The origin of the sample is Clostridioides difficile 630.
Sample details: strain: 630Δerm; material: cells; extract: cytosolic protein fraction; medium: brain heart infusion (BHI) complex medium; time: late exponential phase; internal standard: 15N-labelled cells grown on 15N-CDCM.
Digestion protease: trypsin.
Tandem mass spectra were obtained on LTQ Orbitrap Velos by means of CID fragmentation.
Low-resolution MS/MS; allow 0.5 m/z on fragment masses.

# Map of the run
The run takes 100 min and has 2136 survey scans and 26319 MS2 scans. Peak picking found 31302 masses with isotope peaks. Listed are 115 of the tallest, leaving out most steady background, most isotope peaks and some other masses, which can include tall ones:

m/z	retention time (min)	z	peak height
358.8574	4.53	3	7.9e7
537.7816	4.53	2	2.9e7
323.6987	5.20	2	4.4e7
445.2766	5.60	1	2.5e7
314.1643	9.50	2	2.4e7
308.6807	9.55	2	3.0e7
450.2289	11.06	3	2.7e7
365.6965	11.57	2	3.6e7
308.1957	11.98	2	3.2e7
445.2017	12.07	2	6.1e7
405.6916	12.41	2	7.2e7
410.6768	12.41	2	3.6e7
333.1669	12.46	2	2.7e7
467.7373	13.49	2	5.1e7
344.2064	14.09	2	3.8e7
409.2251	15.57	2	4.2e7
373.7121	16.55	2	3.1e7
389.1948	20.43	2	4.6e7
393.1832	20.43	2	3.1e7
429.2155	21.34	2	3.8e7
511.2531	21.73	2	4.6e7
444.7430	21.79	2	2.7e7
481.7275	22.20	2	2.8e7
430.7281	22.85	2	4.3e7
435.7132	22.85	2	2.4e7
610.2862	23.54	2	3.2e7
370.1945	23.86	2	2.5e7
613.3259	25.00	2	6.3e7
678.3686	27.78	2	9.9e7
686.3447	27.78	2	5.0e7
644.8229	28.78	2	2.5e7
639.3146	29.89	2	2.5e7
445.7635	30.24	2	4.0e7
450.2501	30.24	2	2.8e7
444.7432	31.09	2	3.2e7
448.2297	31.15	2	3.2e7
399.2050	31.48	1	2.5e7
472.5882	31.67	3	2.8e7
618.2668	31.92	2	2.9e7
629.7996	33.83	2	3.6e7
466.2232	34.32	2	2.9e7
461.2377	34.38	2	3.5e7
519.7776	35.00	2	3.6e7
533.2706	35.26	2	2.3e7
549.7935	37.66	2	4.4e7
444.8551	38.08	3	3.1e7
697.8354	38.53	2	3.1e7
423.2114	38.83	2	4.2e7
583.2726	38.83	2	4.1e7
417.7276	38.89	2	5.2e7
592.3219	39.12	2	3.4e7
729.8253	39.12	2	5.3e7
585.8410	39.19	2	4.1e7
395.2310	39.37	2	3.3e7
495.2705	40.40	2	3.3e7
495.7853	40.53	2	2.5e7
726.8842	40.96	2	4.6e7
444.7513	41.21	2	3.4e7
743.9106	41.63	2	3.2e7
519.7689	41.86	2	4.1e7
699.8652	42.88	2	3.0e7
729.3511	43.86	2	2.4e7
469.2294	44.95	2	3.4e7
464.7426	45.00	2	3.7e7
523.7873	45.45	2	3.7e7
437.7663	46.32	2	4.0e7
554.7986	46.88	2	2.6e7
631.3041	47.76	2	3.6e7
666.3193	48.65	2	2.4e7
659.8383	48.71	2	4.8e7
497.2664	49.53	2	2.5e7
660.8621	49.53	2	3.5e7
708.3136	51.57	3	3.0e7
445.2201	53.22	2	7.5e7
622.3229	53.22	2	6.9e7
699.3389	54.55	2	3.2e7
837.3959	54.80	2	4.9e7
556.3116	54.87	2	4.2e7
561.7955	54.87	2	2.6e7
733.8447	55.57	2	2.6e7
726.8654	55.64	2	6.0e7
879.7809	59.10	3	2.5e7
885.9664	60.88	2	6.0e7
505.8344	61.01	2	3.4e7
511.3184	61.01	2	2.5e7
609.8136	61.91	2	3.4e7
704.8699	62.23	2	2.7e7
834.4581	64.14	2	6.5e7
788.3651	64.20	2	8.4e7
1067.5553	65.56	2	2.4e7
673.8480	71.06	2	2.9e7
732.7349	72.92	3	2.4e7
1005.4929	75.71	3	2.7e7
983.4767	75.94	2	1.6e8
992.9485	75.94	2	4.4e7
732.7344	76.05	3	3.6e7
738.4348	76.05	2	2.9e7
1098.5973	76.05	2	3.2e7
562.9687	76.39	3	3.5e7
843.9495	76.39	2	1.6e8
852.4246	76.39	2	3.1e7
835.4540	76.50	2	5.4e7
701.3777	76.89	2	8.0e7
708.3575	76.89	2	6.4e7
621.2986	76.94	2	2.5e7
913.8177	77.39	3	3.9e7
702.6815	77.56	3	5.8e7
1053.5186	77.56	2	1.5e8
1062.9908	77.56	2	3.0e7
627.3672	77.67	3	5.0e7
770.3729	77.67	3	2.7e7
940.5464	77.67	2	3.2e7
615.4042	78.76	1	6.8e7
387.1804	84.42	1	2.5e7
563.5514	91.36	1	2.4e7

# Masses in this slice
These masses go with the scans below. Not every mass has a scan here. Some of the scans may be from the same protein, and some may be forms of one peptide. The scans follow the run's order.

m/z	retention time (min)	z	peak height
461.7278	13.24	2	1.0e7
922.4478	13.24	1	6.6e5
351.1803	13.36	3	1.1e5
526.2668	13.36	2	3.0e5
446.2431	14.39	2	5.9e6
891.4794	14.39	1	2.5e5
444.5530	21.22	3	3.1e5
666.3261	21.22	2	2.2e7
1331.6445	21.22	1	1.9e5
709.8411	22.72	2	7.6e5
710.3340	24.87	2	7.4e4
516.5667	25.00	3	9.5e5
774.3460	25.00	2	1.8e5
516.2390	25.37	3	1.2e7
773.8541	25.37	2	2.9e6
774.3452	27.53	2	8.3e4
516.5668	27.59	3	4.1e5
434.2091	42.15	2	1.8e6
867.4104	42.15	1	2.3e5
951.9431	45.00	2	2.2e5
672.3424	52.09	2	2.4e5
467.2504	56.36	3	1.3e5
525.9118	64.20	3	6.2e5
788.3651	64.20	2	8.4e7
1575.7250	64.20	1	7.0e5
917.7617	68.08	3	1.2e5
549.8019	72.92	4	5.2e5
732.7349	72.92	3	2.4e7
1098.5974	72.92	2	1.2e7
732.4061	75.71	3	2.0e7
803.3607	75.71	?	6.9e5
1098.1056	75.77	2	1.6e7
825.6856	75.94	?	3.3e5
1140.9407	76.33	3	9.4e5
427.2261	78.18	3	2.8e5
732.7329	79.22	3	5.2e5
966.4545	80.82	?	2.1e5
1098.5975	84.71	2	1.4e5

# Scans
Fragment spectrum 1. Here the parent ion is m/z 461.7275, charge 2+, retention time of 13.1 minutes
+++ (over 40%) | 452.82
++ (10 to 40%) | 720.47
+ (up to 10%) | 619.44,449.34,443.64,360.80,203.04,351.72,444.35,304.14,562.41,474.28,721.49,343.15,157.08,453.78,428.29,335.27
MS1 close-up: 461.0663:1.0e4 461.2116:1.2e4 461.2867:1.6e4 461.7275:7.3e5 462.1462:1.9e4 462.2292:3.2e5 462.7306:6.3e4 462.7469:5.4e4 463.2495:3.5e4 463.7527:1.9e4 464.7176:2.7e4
Matches:
1) SDTGINTSK: 0.99
Protein: Precursor of the S-layer proteins (slpA, Q183M8)
Matched peaks: b2 203.04 | b3 304.14 | y3 335.27 | b4-H2O 343.15 | y7-H2O^2+ 351.72 | y7^2+ 360.80 | y4 449.34 | parent-H2O^2+ 452.82 | b5 474.28 | y5 562.41 | y6 619.44 | y7 720.47 | y7 13C 721.49

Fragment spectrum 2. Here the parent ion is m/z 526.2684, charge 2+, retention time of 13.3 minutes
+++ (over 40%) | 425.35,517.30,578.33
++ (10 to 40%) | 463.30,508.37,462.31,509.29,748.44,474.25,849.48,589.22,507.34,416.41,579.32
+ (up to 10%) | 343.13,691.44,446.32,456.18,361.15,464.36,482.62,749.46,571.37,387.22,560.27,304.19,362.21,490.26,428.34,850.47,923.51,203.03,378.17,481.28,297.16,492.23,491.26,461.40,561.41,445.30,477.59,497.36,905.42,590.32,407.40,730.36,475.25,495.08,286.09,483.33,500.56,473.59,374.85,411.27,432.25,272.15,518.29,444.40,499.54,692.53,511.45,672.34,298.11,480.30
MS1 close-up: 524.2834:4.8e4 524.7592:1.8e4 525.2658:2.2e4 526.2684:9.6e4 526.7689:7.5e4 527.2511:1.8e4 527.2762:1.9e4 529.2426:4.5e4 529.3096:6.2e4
Compared with scan 1, this peptide measures about 129.08 Da heavier. Shared peaks include that scan's b2, b3 and b5. Shifted by that mass, divided by the ion's charge: scan 1's y4 to 578.33 (y5 here), y5 to 691.44 (y6 here), y6 to 748.44 (y7 here), y7 to 849.48 (y8 here), y7^2+ to 425.35 (y8^2+ here).
Matches:
1) SDTGIN(+0.98)TSKK: 0.99
Protein: Precursor of the S-layer proteins (slpA, Q183M8)
Matched peaks: b2 203.03 | b3-H2O 286.09 | b3 304.19 | b4-H2O 343.13 | b4 361.15 | y3 362.21 | y8-H2O^2+ 416.41 | y8^2+ 425.35 | y4-H2O 445.30 | b5-H2O 456.18 | y4 463.30 | y4 13C 464.36 | b5 474.25 | b5 13C 475.25 | parent-H2O^2+ 517.30 | y5-H2O 560.27 | y5 578.33 | y5 13C 579.32 | b6 589.22 | b6 13C 590.32 | b7-H2O 672.34 | y6 691.44 | y6 13C 692.53 | y7-H2O 730.36 | y7 748.44 | y7 13C 749.46 | y8 849.48 | y8 13C 850.47 | b9 905.42

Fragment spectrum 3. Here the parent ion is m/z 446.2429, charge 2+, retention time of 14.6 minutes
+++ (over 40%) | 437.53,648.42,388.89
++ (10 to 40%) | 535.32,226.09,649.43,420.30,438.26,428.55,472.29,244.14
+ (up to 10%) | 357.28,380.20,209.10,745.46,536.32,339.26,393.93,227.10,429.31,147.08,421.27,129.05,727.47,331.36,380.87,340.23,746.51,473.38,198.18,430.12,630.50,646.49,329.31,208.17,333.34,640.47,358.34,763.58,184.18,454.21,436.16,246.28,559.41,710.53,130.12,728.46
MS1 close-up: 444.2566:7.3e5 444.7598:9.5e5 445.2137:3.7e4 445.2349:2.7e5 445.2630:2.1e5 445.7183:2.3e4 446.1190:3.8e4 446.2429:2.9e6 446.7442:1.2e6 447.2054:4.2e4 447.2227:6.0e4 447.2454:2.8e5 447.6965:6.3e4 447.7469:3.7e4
Matches:
1) DKLDSSVK: 0.99
Protein: Precursor of the S-layer proteins (slpA, Q183M8)
Matched peaks: y1-H2O 129.05 | y1 147.08 | b2-H2O 226.09 | b2 244.14 | b3-H2O 339.26 | b3 357.28 | b3 13C 358.34 | y7^2+ 388.89 | y4 420.30 | y4 13C 421.27 | parent-H2O^2+ 437.53 | b4 472.29 | b4 13C 473.38 | y5 535.32 | y5 13C 536.32 | y6 648.42 | y6 13C 649.43 | b7-H2O 727.47 | b7 745.46 | b7 13C 746.51

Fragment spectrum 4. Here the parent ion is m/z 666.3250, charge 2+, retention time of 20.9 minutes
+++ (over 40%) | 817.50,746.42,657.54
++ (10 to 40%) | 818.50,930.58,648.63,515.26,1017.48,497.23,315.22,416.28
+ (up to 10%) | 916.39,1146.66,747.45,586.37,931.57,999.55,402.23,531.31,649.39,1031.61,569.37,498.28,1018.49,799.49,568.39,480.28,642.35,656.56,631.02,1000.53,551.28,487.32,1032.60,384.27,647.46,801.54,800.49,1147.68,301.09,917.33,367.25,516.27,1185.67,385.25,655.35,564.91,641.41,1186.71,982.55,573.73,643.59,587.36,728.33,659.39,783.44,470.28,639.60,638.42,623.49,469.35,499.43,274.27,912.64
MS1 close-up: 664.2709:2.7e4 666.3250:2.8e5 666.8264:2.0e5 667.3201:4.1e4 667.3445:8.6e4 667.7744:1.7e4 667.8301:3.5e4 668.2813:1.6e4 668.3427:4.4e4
Matches:
1) ANDTIASQDTPAK: 0.99
Protein: Precursor of the S-layer proteins (slpA, Q183M8)
Matched peaks: b3 301.09 | y3 315.22 | b4-H2O 384.27 | b4 402.23 | y4 416.28 | a5 487.32 | b5-H2O 497.23 | b5 515.26 | b5 13C 516.27 | y5 531.31 | b6-H2O 568.39 | b6-NH3 569.37 | b6 586.37 | b6 13C 587.36 | y12^2+ 631.02 | y6-H2O 641.41 | y6-NH3 642.35 | b7-H2O 655.35 | parent-H2O^2+ 657.54 | y6 659.39 | y7-H2O 728.33 | y7 746.42 | y7 13C 747.45 | b8-H2O 783.44 | y8-H2O 799.49 | b8 801.54 | y8 817.50 | y8 13C 818.50 | b9 916.39 | b9 13C 917.33 | y9 930.58 | y9 13C 931.57 | b10-H2O 999.55 | b10 1017.48 | b10 13C 1018.49 | y10 1031.61 | y10 13C 1032.60 | y11 1146.66 | y11 13C 1147.68 | b12 1185.67 | b12 13C 1186.71

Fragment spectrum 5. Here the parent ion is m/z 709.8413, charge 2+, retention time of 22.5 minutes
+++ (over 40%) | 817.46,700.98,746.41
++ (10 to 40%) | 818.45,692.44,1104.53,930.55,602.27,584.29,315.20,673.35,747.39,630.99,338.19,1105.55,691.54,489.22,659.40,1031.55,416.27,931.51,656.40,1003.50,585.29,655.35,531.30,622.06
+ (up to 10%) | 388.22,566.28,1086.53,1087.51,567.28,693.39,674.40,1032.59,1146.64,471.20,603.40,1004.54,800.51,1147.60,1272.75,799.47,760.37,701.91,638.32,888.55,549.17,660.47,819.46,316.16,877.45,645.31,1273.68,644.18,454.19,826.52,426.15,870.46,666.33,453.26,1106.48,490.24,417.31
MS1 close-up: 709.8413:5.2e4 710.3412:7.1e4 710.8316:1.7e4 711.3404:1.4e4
Compared with scan 4, this peptide measures about 87.03 Da heavier. Shared peaks include scan 4's y5, y6, y7, y8, y9, y10, y11 and y12^2+. Shifted by that mass: scan 4's b3 to 388.22 (b4 here), b4 to 489.22 (b5 here), b5 to 602.27 (b6 here), b6 to 673.35 (b7 here), b8 to 888.55 (b9 here).
Matches:
1) SANDTIASQDTPAK: 0.99
Protein: Precursor of the S-layer proteins (slpA, Q183M8)
Matched peaks: y3 315.20 | b4 388.22 | y4 416.27 | y4 13C 417.31 | b5-H2O 471.20 | b5 489.22 | b5 13C 490.24 | y5 531.30 | b6-H2O 584.29 | b6 602.27 | b6 13C 603.40 | y12-H2O^2+ 622.06 | y12^2+ 630.99 | a7 645.31 | b7-H2O 655.35 | b7-NH3 656.40 | y6 659.40 | y6 13C 660.47 | y13^2+ 666.33 | b7 673.35 | b7 13C 674.40 | parent-H2O^2+ 700.98 | y7 746.41 | y7 13C 747.39 | b8 760.37 | y8-H2O 799.47 | y8 817.46 | y8 13C 818.45 | b9-H2O 870.46 | b9 888.55 | y9 930.55 | y9 13C 931.51 | b10 1003.50 | b10 13C 1004.54 | y10 1031.55 | y10 13C 1032.59 | b11-H2O 1086.53 | b11 1104.53 | b11 13C 1105.55 | y11 1146.64 | y11 13C 1147.60 | b13 1272.75 | b13 13C 1273.68

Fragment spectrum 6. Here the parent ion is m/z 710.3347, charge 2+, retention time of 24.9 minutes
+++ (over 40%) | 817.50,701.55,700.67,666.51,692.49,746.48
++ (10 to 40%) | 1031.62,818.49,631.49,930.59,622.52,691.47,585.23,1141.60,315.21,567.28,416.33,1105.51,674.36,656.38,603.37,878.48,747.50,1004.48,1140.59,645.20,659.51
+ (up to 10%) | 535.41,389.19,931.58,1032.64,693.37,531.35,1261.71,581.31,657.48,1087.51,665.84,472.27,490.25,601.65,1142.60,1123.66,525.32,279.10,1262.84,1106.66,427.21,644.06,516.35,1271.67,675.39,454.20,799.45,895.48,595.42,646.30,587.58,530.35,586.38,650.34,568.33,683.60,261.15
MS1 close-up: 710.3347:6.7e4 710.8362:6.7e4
Relative to scan 5, the neutral mass is about 0.99 Da heavier. Recurring here: scan 5's y4, y5, y6, y7, y8, y9, y10 and y12^2+.
Matches:
1) SAN(+0.98)DTIASQDTPAK: 0.95
Protein: Precursor of the S-layer proteins (slpA, Q183M8)
Matched peaks: y3 315.21 | b4 389.19 | y4 416.33 | b5-H2O 472.27 | b5 490.25 | y10^2+ 516.35 | y5 531.35 | b6-H2O 585.23 | b6 603.37 | y12-H2O^2+ 622.52 | y12^2+ 631.49 | b7-H2O 656.38 | y6 659.51 | b7 674.36 | b7 13C 675.39 | parent-H2O^2+ 701.55 | y7 746.48 | y7 13C 747.50 | y8-H2O 799.45 | y8 817.50 | y8 13C 818.49 | y9 930.59 | y9 13C 931.58 | b10 1004.48 | y10 1031.62 | y10 13C 1032.64 | b11-H2O 1087.51 | b11 1105.51 | b11 13C 1106.66 | y12 1261.71 | y12 13C 1262.84

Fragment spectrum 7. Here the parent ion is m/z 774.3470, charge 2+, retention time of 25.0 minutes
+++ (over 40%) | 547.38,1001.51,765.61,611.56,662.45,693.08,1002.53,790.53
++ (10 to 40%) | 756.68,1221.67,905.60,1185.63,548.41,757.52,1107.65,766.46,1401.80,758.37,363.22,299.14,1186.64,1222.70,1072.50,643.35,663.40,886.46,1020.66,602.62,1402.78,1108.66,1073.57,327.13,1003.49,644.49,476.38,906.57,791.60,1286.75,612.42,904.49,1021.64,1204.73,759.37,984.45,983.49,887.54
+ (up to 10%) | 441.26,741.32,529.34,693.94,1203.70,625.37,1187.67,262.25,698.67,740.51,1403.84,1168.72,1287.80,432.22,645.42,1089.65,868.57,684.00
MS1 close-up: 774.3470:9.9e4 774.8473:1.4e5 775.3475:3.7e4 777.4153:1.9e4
Matches:
1) YYNSDDKN(+0.98)AITDK: 0.99
Protein: Precursor of the S-layer proteins (slpA, Q183M8)
Matched peaks: y2 262.25 | a2 299.14 | b2 327.13 | y3 363.22 | b3 441.26 | y4 476.38 | y5-H2O 529.34 | y5 547.38 | y5 13C 548.41 | y11^2+ 611.56 | b5-H2O 625.37 | b5 643.35 | y6 662.45 | y6 13C 663.40 | y12-H2O^2+ 684.00 | y12^2+ 693.08 | b6-H2O 740.51 | b6-NH3 741.32 | parent-H2O^2+ 765.61 | y7 790.53 | y7 13C 791.60 | b7-H2O 868.57 | b7 886.46 | y8 905.60 | y8 13C 906.57 | b8-H2O 983.49 | b8-NH3 984.45 | b8 1001.51 | b8 13C 1002.53 | y9 1020.66 | y9 13C 1021.64 | b9 1072.50 | b9 13C 1073.57 | y10-H2O 1089.65 | y10 1107.65 | y10 13C 1108.66 | b10-NH3 1168.72 | b10 1185.63 | b10 13C 1186.64 | y11-H2O 1203.70 | y11-NH3 1204.73 | y11 1221.67 | y11 13C 1222.70 | b11 1286.75 | b11 13C 1287.80 | b12 1401.80 | b12 13C 1402.78

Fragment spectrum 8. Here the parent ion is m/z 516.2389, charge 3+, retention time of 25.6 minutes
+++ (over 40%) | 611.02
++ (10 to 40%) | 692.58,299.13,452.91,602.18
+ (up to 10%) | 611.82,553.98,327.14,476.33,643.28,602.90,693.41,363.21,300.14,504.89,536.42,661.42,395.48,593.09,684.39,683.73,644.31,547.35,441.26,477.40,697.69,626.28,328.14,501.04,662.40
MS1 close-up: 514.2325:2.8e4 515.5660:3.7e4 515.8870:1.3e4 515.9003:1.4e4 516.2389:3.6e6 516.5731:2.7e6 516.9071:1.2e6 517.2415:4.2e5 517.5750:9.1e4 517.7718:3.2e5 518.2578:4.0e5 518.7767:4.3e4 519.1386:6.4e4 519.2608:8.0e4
Compared with scan 7, this peptide measures about 0.98 Da lighter. The peaks in common include scan 7's b2, b3, y3 and y4.
Matches:
1) YYNSDDKNAITDK: 0.99
Protein: Precursor of the S-layer proteins (slpA, Q183M8)
Matched peaks: a2 299.13 | b2 327.14 | y3 363.21 | y7^2+ 395.48 | b3 441.26 | y8^2+ 452.91 | y4 476.33 | y4 13C 477.40 | b9^2+ 536.42 | y10^2+ 553.98 | y11^2+ 611.02 | y6 661.42 | y6 13C 662.40 | y12^2+ 692.58

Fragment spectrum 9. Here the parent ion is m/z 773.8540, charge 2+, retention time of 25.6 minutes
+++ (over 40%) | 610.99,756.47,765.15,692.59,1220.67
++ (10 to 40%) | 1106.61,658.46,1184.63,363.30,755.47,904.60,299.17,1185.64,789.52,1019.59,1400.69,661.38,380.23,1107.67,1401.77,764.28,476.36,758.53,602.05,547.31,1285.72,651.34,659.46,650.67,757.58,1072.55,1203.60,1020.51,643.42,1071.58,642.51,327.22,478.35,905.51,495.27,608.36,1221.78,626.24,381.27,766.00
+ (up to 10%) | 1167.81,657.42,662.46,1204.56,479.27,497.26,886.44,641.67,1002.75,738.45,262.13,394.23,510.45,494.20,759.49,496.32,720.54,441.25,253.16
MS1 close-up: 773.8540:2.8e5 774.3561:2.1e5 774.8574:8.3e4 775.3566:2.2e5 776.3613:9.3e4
The same neutral mass as scan 8, at another charge and at about the same time. Shared peaks include that scan's b2, b3, y3, y4, y6, y11^2+ and y12^2+.
Matches:
1) YYNSDDKNAITDK: 0.99
Protein: Precursor of the S-layer proteins (slpA, Q183M8)
Matched peaks: y2 262.13 | a2 299.17 | b2 327.22 | y3 363.30 | b3 441.25 | y4 476.36 | y5 547.31 | y11^2+ 610.99 | b5-NH3 626.24 | b5 or y6-H2O 643.42 | y6 661.38 | y6 13C 662.46 | y12^2+ 692.59 | parent-H2O^2+ 765.15 | y7 789.52 | b7 886.44 | y8 904.60 | y8 13C 905.51 | y9 1019.59 | y9 13C 1020.51 | b9 1071.58 | y10 1106.61 | y10 13C 1107.67 | b10 1184.63 | b10 13C 1185.64 | y11-NH3 1203.60 | y11-NH3 13C 1204.56 | y11 1220.67 | y11 13C 1221.78 | b11 1285.72 | b12 1400.69 | b12 13C 1401.77

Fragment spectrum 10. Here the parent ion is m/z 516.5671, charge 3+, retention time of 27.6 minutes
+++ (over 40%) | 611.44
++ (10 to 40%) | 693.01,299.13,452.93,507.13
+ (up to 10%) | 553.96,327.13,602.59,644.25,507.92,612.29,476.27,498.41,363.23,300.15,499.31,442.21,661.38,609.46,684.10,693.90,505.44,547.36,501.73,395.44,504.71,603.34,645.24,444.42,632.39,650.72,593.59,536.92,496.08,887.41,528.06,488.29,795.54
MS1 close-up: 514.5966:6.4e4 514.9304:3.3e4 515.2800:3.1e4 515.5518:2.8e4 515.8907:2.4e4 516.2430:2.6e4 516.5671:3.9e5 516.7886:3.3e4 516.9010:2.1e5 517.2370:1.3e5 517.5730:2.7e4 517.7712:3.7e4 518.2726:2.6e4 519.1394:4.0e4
The same neutral mass as scan 7, at another charge, but 3 min later. A modification may sit on another residue here, which would move the fragments between the two sites. Recurring here: that scan's b2, y3, y4, y11^2+ and y12^2+.
Matches:
1) YYN(+0.98)SDDKNAITDK: 0.98
Protein: Precursor of the S-layer proteins (slpA, Q183M8)
Matched peaks: a2 299.13 | b2 327.13 | y3 363.23 | b3 442.21 | y8^2+ 452.93 | y4 476.27 | y10^2+ 553.96 | y11^2+ 611.44 | b5 644.25 | b5 13C 645.24 | y6 661.38 | y12^2+ 693.01 | b7 887.41

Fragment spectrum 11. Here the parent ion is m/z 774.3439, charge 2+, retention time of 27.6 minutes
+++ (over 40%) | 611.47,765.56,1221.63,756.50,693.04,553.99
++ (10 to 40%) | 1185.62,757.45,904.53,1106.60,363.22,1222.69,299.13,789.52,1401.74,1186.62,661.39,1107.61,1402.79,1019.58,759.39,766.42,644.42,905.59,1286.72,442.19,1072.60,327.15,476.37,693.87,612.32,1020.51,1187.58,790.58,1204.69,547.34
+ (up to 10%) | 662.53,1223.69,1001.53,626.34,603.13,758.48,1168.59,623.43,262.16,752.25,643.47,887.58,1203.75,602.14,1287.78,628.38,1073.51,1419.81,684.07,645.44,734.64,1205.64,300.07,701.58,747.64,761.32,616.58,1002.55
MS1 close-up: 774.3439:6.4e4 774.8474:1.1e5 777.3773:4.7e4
Same precursor as scan 7, but 3 min later. A modification may sit on another residue here, which would move the fragments between the two sites. The peaks in common include that scan's b12, y2, y3, y4, y5, y11, y11^2+ and y12^2+.
Matches:
1) YYN(+0.98)SDDKNAITDK: 0.99
Protein: Precursor of the S-layer proteins (slpA, Q183M8)
Matched peaks: y2 262.16 | a2 299.13 | b2 327.15 | y3 363.22 | b3 442.19 | y4 476.37 | y5 547.34 | y10^2+ 553.99 | y11^2+ 611.47 | b5-H2O 626.34 | y6-H2O 643.47 | y6-NH3 or b5 644.42 | y6 661.39 | y6 13C 662.53 | y12-H2O^2+ 684.07 | y12^2+ 693.04 | b12^2+ 701.58 | b6 759.39 | parent-H2O^2+ 765.56 | y7 789.52 | y7 13C 790.58 | y8 904.53 | y8 13C 905.59 | b8 or y9-H2O 1001.53 | y9 1019.58 | y9 13C 1020.51 | b9 1072.60 | b9 13C 1073.51 | y10 1106.60 | y10 13C 1107.61 | b10-NH3 1168.59 | b10 1185.62 | b10 13C 1186.62 | y11-H2O 1203.75 | y11-NH3 1204.69 | y11-NH3 13C 1205.64 | y11 1221.63 | y11 13C 1222.69 | b11 1286.72 | b11 13C 1287.78 | b12 1401.74 | b12 13C 1402.79

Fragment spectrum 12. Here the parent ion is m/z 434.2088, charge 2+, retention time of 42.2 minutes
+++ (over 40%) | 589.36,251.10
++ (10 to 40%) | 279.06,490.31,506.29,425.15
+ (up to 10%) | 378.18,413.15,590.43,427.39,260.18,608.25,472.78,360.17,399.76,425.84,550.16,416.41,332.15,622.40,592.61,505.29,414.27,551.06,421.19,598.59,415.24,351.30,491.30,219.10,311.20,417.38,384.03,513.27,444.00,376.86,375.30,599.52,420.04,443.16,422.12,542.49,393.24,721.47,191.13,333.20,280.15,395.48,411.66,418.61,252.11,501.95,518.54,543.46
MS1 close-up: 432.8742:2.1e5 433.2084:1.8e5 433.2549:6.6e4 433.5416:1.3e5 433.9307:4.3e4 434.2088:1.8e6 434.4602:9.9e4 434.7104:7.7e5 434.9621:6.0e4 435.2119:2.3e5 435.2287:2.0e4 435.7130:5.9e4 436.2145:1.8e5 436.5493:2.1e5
Matches:
1) DYVDDLK: 0.99
Protein: Precursor of the S-layer proteins (slpA, Q183M8)
Matched peaks: a2 251.10 | y2 260.18 | b2 279.06 | b3-H2O 360.17 | b3 378.18 | parent-H2O^2+ 425.15 | y4 490.31 | y4 13C 491.30 | y5 589.36 | y5 13C 590.43 | b5 608.25

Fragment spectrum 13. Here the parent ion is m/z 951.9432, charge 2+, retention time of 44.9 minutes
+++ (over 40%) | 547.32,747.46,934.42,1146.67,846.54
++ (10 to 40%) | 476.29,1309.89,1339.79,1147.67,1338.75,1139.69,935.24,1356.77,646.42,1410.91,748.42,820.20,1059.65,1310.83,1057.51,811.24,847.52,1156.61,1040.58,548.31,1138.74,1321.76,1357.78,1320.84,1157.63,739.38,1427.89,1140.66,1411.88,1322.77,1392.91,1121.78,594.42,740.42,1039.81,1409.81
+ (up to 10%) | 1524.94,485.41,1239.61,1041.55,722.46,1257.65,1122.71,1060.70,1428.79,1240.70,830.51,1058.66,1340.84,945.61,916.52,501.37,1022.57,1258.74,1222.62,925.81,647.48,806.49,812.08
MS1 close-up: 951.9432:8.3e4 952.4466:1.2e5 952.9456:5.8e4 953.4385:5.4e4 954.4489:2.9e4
Matches:
1) TYNNTYSNVVTVAGEDR: 0.99
Protein: Precursor of the S-layer proteins (slpA, Q183M8)
Matched peaks: y4 476.29 | y5 547.32 | y5 13C 548.31 | b5 594.42 | y6 646.42 | y6 13C 647.48 | b6-H2O 739.38 | y7 747.46 | y7 13C 748.42 | y15^2+ 820.20 | y8 846.54 | y8 13C 847.52 | y9 945.61 | b9-NH3 1040.58 | b9-NH3 13C 1041.55 | b9 1057.51 | b9 13C 1058.66 | y10 1059.65 | y10 13C 1060.70 | y11 1146.67 | y11 13C 1147.67 | b10 1156.61 | b10 13C 1157.63 | b11-H2O 1239.61 | b11-H2O 13C 1240.70 | b11 1257.65 | b11 13C 1258.74 | y12 1309.89 | y12 13C 1310.83 | b12-H2O 1338.75 | b12 1356.77 | b12 13C 1357.78 | b13-H2O 1409.81 | y13 1410.91 | y13 13C 1411.88 | b13 1427.89 | b13 13C 1428.79 | y14 1524.94

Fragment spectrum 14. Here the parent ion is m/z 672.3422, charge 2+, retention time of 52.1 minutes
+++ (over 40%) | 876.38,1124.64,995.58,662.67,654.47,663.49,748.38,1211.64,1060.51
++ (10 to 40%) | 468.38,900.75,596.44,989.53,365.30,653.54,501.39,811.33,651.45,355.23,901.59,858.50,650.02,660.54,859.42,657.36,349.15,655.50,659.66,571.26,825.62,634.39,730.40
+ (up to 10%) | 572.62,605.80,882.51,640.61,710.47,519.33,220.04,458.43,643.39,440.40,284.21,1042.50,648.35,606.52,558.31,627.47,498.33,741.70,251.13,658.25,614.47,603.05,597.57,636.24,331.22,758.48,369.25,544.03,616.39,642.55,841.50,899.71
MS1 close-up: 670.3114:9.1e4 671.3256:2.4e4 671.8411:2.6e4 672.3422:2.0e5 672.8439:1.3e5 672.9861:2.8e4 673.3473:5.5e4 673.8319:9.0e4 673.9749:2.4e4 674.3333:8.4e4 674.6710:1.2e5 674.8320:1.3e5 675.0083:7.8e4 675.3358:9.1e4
Matches:
1) AIVALQNDGIESN: 0.99
Protein: Precursor of the S-layer proteins (slpA, Q183M8)
Matched peaks: y2 220.04 | b3 284.21 | y3-H2O 331.22 | y3 349.15 | b4 355.23 | a5 440.40 | b5 468.38 | y5 519.33 | b6 596.44 | b6 13C 597.57 | y6-H2O 616.39 | y6 634.39 | b7 710.47 | y7-H2O 730.40 | y7 748.38 | b8 825.62 | y8 876.38 | b9 882.51 | y9 989.53 | b10 995.58 | y10-H2O 1042.50 | y10 1060.51 | b11 1124.64 | b12 1211.64

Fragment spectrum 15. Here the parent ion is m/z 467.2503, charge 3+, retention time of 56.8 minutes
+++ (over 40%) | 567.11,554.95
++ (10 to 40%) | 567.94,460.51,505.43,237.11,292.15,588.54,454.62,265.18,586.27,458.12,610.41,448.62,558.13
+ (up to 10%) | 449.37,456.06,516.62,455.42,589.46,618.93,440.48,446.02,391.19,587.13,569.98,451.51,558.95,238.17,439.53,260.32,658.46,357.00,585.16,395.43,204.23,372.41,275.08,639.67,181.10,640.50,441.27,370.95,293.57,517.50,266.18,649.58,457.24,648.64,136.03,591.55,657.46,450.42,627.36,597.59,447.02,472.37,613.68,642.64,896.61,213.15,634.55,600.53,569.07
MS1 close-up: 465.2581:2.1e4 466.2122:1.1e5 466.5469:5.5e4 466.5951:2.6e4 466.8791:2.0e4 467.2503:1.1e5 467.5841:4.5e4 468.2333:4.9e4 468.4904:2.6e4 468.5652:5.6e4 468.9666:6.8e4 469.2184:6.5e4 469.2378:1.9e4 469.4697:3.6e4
Matches:
1) YQVIFYPEGKR: 0.99
Protein: Precursor of the S-layer proteins (slpA, Q183M8)
Matched peaks: b2 292.15 | b3 391.19 | y7^2+ 448.62 | b7^2+ 456.06 | y8^2+ 505.43 | y9^2+ 554.95 | y5 586.27 | y5 13C 587.13 | y10^2+ 618.93

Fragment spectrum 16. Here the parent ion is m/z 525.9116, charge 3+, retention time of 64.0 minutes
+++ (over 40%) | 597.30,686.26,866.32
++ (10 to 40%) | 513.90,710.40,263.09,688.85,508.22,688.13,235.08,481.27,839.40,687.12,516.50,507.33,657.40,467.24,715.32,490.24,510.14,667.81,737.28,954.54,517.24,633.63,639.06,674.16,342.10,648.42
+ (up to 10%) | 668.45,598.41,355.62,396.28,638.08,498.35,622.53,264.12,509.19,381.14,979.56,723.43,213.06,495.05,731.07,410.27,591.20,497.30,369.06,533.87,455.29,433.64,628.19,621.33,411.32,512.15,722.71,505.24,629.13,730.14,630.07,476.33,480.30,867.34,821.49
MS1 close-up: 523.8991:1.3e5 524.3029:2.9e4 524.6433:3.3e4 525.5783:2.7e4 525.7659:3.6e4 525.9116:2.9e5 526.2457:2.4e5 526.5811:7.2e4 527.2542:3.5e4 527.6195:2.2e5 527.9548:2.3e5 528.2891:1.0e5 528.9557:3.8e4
Matches:
1) YVFDPDEISEAYK: 0.99
Protein: Precursor of the S-layer proteins (slpA, Q183M8)
Matched peaks: a2 235.08 | b2 263.09 | y6^2+ 355.62 | y3 381.14 | b3 410.27 | b7^2+ 433.64 | b8-H2O^2+ 481.27 | b8^2+ 490.24 | y4 510.14 | y9-H2O^2+ 517.24 | b9^2+ 533.87 | y5 597.30 | b11^2+ 633.63 | y11-H2O^2+ 648.42 | y11^2+ 657.40 | y6 710.40 | b12^2+ 715.32 | b6 737.28 | y7 839.40 | b7 866.32 | b7 13C 867.34 | y8 954.54 | b8 979.56

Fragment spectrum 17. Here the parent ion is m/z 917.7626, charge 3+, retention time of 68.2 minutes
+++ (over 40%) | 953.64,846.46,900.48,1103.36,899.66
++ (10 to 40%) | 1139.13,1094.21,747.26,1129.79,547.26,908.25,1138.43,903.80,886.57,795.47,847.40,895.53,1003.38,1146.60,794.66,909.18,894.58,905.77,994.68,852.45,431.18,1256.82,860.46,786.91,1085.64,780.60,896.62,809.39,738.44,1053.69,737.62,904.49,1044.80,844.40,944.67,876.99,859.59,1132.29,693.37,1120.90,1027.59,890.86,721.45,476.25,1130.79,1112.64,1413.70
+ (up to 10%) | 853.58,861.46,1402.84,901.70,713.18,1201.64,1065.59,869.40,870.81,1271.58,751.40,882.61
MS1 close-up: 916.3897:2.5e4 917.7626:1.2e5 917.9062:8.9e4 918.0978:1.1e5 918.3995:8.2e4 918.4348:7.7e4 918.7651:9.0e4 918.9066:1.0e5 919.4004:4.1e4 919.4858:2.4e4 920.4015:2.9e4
Relative to scan 13, the neutral mass is about 848.39 Da heavier. The peaks in common include scan 13's y4, y5, y7, y8 and y11.
Matches:
1) DYVDDLKTYNNTYSNVVTVAGEDR: 0.90
Protein: Precursor of the S-layer proteins (slpA, Q183M8)
Matched peaks: y4 476.25 | y5 547.26 | b6 721.45 | y7 747.26 | y8 846.46 | y8 13C 847.40 | b15^2+ 903.80 | b16-H2O^2+ 944.67 | b16^2+ 953.64 | b18^2+ 1053.69 | b19-H2O^2+ 1094.21 | b19^2+ 1103.36 | b20^2+ 1138.43 | y11 1146.60

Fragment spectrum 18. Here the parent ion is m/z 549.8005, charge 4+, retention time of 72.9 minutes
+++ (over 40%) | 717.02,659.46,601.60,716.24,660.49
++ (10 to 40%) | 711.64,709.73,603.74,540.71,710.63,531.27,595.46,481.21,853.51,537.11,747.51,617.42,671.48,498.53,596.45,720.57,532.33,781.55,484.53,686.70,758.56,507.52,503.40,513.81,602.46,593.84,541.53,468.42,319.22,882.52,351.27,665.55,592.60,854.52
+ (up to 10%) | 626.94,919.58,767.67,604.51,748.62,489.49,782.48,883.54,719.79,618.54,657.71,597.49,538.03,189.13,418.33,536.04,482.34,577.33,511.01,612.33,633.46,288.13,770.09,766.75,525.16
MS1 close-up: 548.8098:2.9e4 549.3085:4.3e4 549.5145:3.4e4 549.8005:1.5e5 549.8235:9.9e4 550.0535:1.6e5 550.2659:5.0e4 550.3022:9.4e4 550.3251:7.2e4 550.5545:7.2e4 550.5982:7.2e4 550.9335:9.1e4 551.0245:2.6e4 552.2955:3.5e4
Matches:
1) AIVALQNDGIESNLVQLVN(+0.98)GK: 0.95
Protein: Precursor of the S-layer proteins (slpA, Q183M8)
Matched peaks: y3 319.22 | y4 418.33 | b5 468.42 | b10-H2O^2+ 489.49 | b10^2+ 498.53 | y5 531.27 | y10^2+ 537.11 | y11^2+ 601.60 | y6 659.46 | y6 13C 660.49 | y13^2+ 686.70 | y7 758.56 | y8-H2O 853.51 | y8-H2O 13C 854.52 | b9 882.52

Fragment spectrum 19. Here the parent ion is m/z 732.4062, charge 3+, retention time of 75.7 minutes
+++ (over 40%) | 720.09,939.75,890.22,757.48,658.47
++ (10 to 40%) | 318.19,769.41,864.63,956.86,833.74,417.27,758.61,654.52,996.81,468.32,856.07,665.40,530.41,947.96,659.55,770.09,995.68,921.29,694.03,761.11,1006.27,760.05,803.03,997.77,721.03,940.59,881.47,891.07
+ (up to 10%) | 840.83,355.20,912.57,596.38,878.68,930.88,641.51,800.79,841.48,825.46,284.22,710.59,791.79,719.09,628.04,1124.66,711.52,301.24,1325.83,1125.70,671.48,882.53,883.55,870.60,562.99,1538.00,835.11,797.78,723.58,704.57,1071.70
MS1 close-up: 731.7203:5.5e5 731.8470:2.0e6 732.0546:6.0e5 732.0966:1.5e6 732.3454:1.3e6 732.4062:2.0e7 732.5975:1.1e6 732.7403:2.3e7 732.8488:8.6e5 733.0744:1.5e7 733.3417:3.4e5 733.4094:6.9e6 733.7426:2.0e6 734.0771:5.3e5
Relative to scan 14, this peptide measures about 851.53 Da heavier. Shared peaks include scan 14's b4, b5, b6, b7, b8, b9, b10 and b11. Moved by the same mass: that scan's y2 to 1071.70 (y10 here).
Matches:
1) AIVALQNDGIESNLVQLVNGK: 0.99
Protein: Precursor of the S-layer proteins (slpA, Q183M8)
Matched peaks: b3 284.22 | y3-NH3 301.24 | y3 318.19 | b4 355.20 | y4 417.27 | b5 468.32 | y5 530.41 | b11^2+ 562.99 | b6 596.38 | b13-H2O^2+ 654.52 | y6 658.47 | y6 13C 659.55 | b7 710.59 | b14^2+ 720.09 | y7 757.48 | y7 13C 758.61 | b15^2+ 769.41 | y15^2+ 800.79 | b8 825.46 | b16^2+ 833.74 | y16^2+ 864.63 | y8 870.60 | b17-H2O^2+ or b17-NH3^2+ 881.47 | b9 882.53 | b17^2+ 890.22 | y17^2+ 921.29 | b18^2+ 939.75 | y18^2+ 956.86 | b10 995.68 | b19^2+ 996.81 | y19^2+ 1006.27 | y10 1071.70 | b11 1124.66 | b13 1325.83 | b15 1538.00

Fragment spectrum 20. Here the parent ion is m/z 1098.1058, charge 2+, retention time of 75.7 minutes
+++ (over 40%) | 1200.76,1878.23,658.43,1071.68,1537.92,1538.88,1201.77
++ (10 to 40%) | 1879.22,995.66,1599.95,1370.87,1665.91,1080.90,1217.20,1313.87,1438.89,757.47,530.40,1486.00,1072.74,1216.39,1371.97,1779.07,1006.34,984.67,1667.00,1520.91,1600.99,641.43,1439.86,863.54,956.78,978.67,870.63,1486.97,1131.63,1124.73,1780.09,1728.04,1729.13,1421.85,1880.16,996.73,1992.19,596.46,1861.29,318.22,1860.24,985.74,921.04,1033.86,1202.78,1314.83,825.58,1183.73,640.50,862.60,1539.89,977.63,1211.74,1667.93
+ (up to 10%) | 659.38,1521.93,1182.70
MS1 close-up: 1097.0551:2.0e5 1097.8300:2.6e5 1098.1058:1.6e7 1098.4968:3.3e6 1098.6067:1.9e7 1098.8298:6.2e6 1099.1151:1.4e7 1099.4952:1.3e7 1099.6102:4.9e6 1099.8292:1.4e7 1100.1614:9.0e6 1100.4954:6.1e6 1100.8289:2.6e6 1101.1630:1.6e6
The same neutral mass as scan 19, at another charge and at about the same time. Recurring here: that scan's y5, y6, y7, y8, y10, y17^2+, y18^2+ and y19^2+.
Matches:
1) AIVALQNDGIESNLVQLVNGK: 0.99
Protein: Precursor of the S-layer proteins (slpA, Q183M8)
Matched peaks: y3 318.22 | y5 530.40 | b6 596.46 | y6-H2O 640.50 | y6-NH3 641.43 | y6 658.43 | y6 13C 659.38 | y7 757.47 | b8 825.58 | y8 870.63 | y17^2+ 921.04 | y18^2+ 956.78 | b10-H2O 977.63 | b10-NH3 978.67 | y9 984.67 | y9 13C 985.74 | b10 995.66 | b10 13C 996.73 | y19^2+ 1006.34 | y10 1071.68 | y10 13C 1072.74 | b11 1124.73 | y11-H2O 1182.70 | y11-NH3 or a12 1183.73 | y11 1200.76 | y11 13C 1201.77 | b12 1211.74 | y12 1313.87 | y12 13C 1314.83 | y13 1370.87 | y13 13C 1371.97 | b14-NH3 1421.85 | b14 1438.89 | b14 13C 1439.86 | y14 1486.00 | y14 13C 1486.97 | b15-NH3 1520.91 | b15-NH3 13C 1521.93 | b15 1537.92 | b15 13C 1538.88 | y15 1599.95 | y15 13C 1600.99 | b16 1665.91 | b16 13C 1667.00 | y16 1728.04 | y16 13C 1729.13 | b17 1779.07 | b17 13C 1780.09 | b18 1878.23 | b18 13C 1879.22 | b19 1992.19

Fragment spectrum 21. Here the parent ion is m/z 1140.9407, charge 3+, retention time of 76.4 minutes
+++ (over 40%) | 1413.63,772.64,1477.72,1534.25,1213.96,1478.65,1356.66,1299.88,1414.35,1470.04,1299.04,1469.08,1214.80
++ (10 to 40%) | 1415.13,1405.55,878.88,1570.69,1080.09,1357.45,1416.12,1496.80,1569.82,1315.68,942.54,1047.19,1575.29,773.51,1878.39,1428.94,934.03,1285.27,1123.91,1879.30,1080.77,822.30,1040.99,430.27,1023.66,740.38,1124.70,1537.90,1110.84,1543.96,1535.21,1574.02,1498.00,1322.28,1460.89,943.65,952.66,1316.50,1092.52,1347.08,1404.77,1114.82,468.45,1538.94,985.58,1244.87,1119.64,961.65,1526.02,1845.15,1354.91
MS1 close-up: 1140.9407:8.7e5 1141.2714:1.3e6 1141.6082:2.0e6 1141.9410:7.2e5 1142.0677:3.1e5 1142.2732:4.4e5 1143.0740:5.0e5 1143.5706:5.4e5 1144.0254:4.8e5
Against scan 18, this peptide measures about 1224.63 Da heavier. Shared peaks include that scan's b5. Shifted by that mass, divided by the ion's charge: that scan's y3 to 1543.96 (y13 here), y11^2+ to 1213.96 (y21^2+ here), y13^2+ to 1299.04 (y23^2+ here).
Matches:
1) AIVALQNDGIESNLVQLVN(+0.98)GKYQVIFYPEGK: 0.90
Protein: Precursor of the S-layer proteins (slpA, Q183M8)
Matched peaks: y4 430.27 | b5 468.45 | y6 740.38 | y13^2+ 772.64 | y15^2+ 878.88 | y16^2+ or y25^3+ 942.54 | y8 952.66 | y9 or b21-H2O^2+ 1080.77 | y21^2+ 1213.96 | y23^2+ 1299.04 | y24^2+ 1356.66 | y25^2+ 1413.63 | y12 1428.94 | y26^2+ 1477.72 | y27^2+ 1534.25 | b15 1537.90 | b15 13C 1538.94 | y13 1543.96

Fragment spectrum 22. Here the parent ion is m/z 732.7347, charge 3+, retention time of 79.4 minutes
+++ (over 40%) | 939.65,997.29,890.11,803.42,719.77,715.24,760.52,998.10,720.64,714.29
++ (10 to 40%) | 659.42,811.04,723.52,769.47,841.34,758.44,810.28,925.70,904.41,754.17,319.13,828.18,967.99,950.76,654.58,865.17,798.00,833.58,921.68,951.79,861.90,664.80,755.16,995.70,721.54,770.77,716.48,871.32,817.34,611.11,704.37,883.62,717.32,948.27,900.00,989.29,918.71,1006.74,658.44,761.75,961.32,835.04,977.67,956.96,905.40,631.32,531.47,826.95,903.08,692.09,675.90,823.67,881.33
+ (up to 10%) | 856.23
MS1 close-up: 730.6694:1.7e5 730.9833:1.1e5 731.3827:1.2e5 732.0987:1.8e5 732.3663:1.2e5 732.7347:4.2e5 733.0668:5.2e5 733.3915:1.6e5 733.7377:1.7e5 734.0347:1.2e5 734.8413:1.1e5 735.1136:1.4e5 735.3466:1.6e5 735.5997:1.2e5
Same neutral mass as scan 18, in a different charge state, but 7 min later. Recurring here: that scan's y3, y5, y6 and y7.
Matches:
1) AIVALQNDGIESNLVQLVN(+0.98)GK: 0.98
Protein: Precursor of the S-layer proteins (slpA, Q183M8)
Matched peaks: y3 319.13 | y5 531.47 | y6 659.42 | b14^2+ 719.77 | y7 758.44 | b15-H2O^2+ 760.52 | b15^2+ 769.47 | b16^2+ 833.58 | y16^2+ 865.17 | b17^2+ 890.11 | y17^2+ 921.68 | b18^2+ 939.65 | y18^2+ 956.96 | b10 995.70 | b19^2+ 997.29 | y19^2+ 1006.74

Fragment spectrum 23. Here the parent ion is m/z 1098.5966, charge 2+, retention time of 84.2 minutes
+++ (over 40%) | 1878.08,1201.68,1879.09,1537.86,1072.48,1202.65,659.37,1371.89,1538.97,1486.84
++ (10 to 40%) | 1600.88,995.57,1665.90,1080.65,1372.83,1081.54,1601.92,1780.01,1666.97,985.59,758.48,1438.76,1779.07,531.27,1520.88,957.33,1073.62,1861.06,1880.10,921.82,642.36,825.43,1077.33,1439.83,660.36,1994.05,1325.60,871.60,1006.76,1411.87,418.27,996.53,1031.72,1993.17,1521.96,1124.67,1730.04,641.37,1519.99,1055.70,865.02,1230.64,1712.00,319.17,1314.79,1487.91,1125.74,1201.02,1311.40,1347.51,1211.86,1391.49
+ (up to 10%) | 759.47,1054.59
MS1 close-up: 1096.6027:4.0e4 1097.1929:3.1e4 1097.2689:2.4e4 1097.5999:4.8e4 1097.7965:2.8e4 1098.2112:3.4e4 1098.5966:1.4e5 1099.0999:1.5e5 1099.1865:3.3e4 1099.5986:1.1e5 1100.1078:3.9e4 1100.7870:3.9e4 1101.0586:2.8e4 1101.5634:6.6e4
The same neutral mass as scan 22, in a different charge state, but 5 min later. Recurring here: scan 22's y3, y5, y6, y7, y16^2+, y17^2+, y18^2+ and y19^2+.
Matches:
1) AIVALQNDGIESNLVQLVN(+0.98)GK: 0.90
Protein: Precursor of the S-layer proteins (slpA, Q183M8)
Matched peaks: y3 319.17 | y4 418.27 | y5 531.27 | y6-H2O 641.37 | y6-NH3 642.36 | y6 659.37 | y6 13C 660.36 | y7 758.48 | y7 13C 759.47 | b8 825.43 | y16^2+ 865.02 | y8 871.60 | y17^2+ 921.82 | y18^2+ 957.33 | y9 985.59 | b10 995.57 | b10 13C 996.53 | y19^2+ 1006.76 | y10-NH3 1055.70 | y10 1072.48 | y10 13C 1073.62 | b11 1124.67 | b11 13C 1125.74 | y11 1201.68 | y11 13C 1202.65 | y12 1314.79 | b13 1325.60 | y13 1371.89 | y13 13C 1372.83 | b14 1438.76 | b14 13C 1439.83 | y14 1486.84 | y14 13C 1487.91 | b15-NH3 1520.88 | b15-NH3 13C 1521.96 | b15 1537.86 | b15 13C 1538.97 | y15 1600.88 | y15 13C 1601.92 | b16 1665.90 | b16 13C 1666.97 | b17 1779.07 | b18-NH3 1861.06 | b18 1878.08 | b18 13C 1879.09 | b19 1993.17

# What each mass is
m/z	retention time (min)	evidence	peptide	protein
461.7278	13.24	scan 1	SDTGINTSK	slpA
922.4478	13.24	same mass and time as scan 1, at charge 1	SDTGINTSK	slpA
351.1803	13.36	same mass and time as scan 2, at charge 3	SDTGIN(+0.98)TSKK	slpA
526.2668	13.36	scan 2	SDTGIN(+0.98)TSKK	slpA
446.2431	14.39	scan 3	DKLDSSVK	slpA
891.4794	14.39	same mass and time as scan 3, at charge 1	DKLDSSVK	slpA
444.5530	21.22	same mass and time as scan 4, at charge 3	ANDTIASQDTPAK	slpA
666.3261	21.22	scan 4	ANDTIASQDTPAK	slpA
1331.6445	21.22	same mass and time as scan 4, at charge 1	ANDTIASQDTPAK	slpA
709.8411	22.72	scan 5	SANDTIASQDTPAK	slpA
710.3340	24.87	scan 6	SAN(+0.98)DTIASQDTPAK	slpA
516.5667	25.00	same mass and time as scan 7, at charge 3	YYNSDDKN(+0.98)AITDK	slpA
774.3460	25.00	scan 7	YYNSDDKN(+0.98)AITDK	slpA
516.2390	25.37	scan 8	YYNSDDKNAITDK	slpA
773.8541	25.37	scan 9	YYNSDDKNAITDK	slpA
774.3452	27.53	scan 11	YYN(+0.98)SDDKNAITDK	slpA
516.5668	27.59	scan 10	YYN(+0.98)SDDKNAITDK	slpA
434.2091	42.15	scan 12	DYVDDLK	slpA
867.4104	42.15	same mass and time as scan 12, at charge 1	DYVDDLK	slpA
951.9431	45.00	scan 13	TYNNTYSNVVTVAGEDR	slpA
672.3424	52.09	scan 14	AIVALQNDGIESN	slpA
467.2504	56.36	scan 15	YQVIFYPEGKR	slpA
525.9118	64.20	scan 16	YVFDPDEISEAYK	slpA
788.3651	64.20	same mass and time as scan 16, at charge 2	YVFDPDEISEAYK	slpA
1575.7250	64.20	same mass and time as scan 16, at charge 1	YVFDPDEISEAYK	slpA
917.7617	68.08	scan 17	DYVDDLKTYNNTYSNVVTVAGEDR	slpA
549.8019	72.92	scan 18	AIVALQNDGIESNLVQLVN(+0.98)GK	slpA
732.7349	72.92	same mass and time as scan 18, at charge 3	AIVALQNDGIESNLVQLVN(+0.98)GK	slpA
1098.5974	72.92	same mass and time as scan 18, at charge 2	AIVALQNDGIESNLVQLVN(+0.98)GK	slpA
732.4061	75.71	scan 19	AIVALQNDGIESNLVQLVNGK	slpA
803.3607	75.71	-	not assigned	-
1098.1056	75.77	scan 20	AIVALQNDGIESNLVQLVNGK	slpA
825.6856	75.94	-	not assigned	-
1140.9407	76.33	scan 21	AIVALQNDGIESNLVQLVN(+0.98)GKYQVIFYPEGK	slpA
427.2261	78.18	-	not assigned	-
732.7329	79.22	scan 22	AIVALQNDGIESNLVQLVN(+0.98)GK	slpA
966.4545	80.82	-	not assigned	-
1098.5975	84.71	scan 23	AIVALQNDGIESNLVQLVN(+0.98)GK	slpA

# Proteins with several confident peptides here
- Scans 1, 2, 3, 4, 5, 6, 7, 8, 9, 10, 11, 12, 13, 14, 15, 16, 17, 18, 19, 20, 21, 22 and 23: 14 peptides of Precursor of the S-layer proteins (slpA, Q183M8). These scans cover residues 296-340, 345-358, 371-394, 405-417, 453-460 and 471-480 of its 719 residues.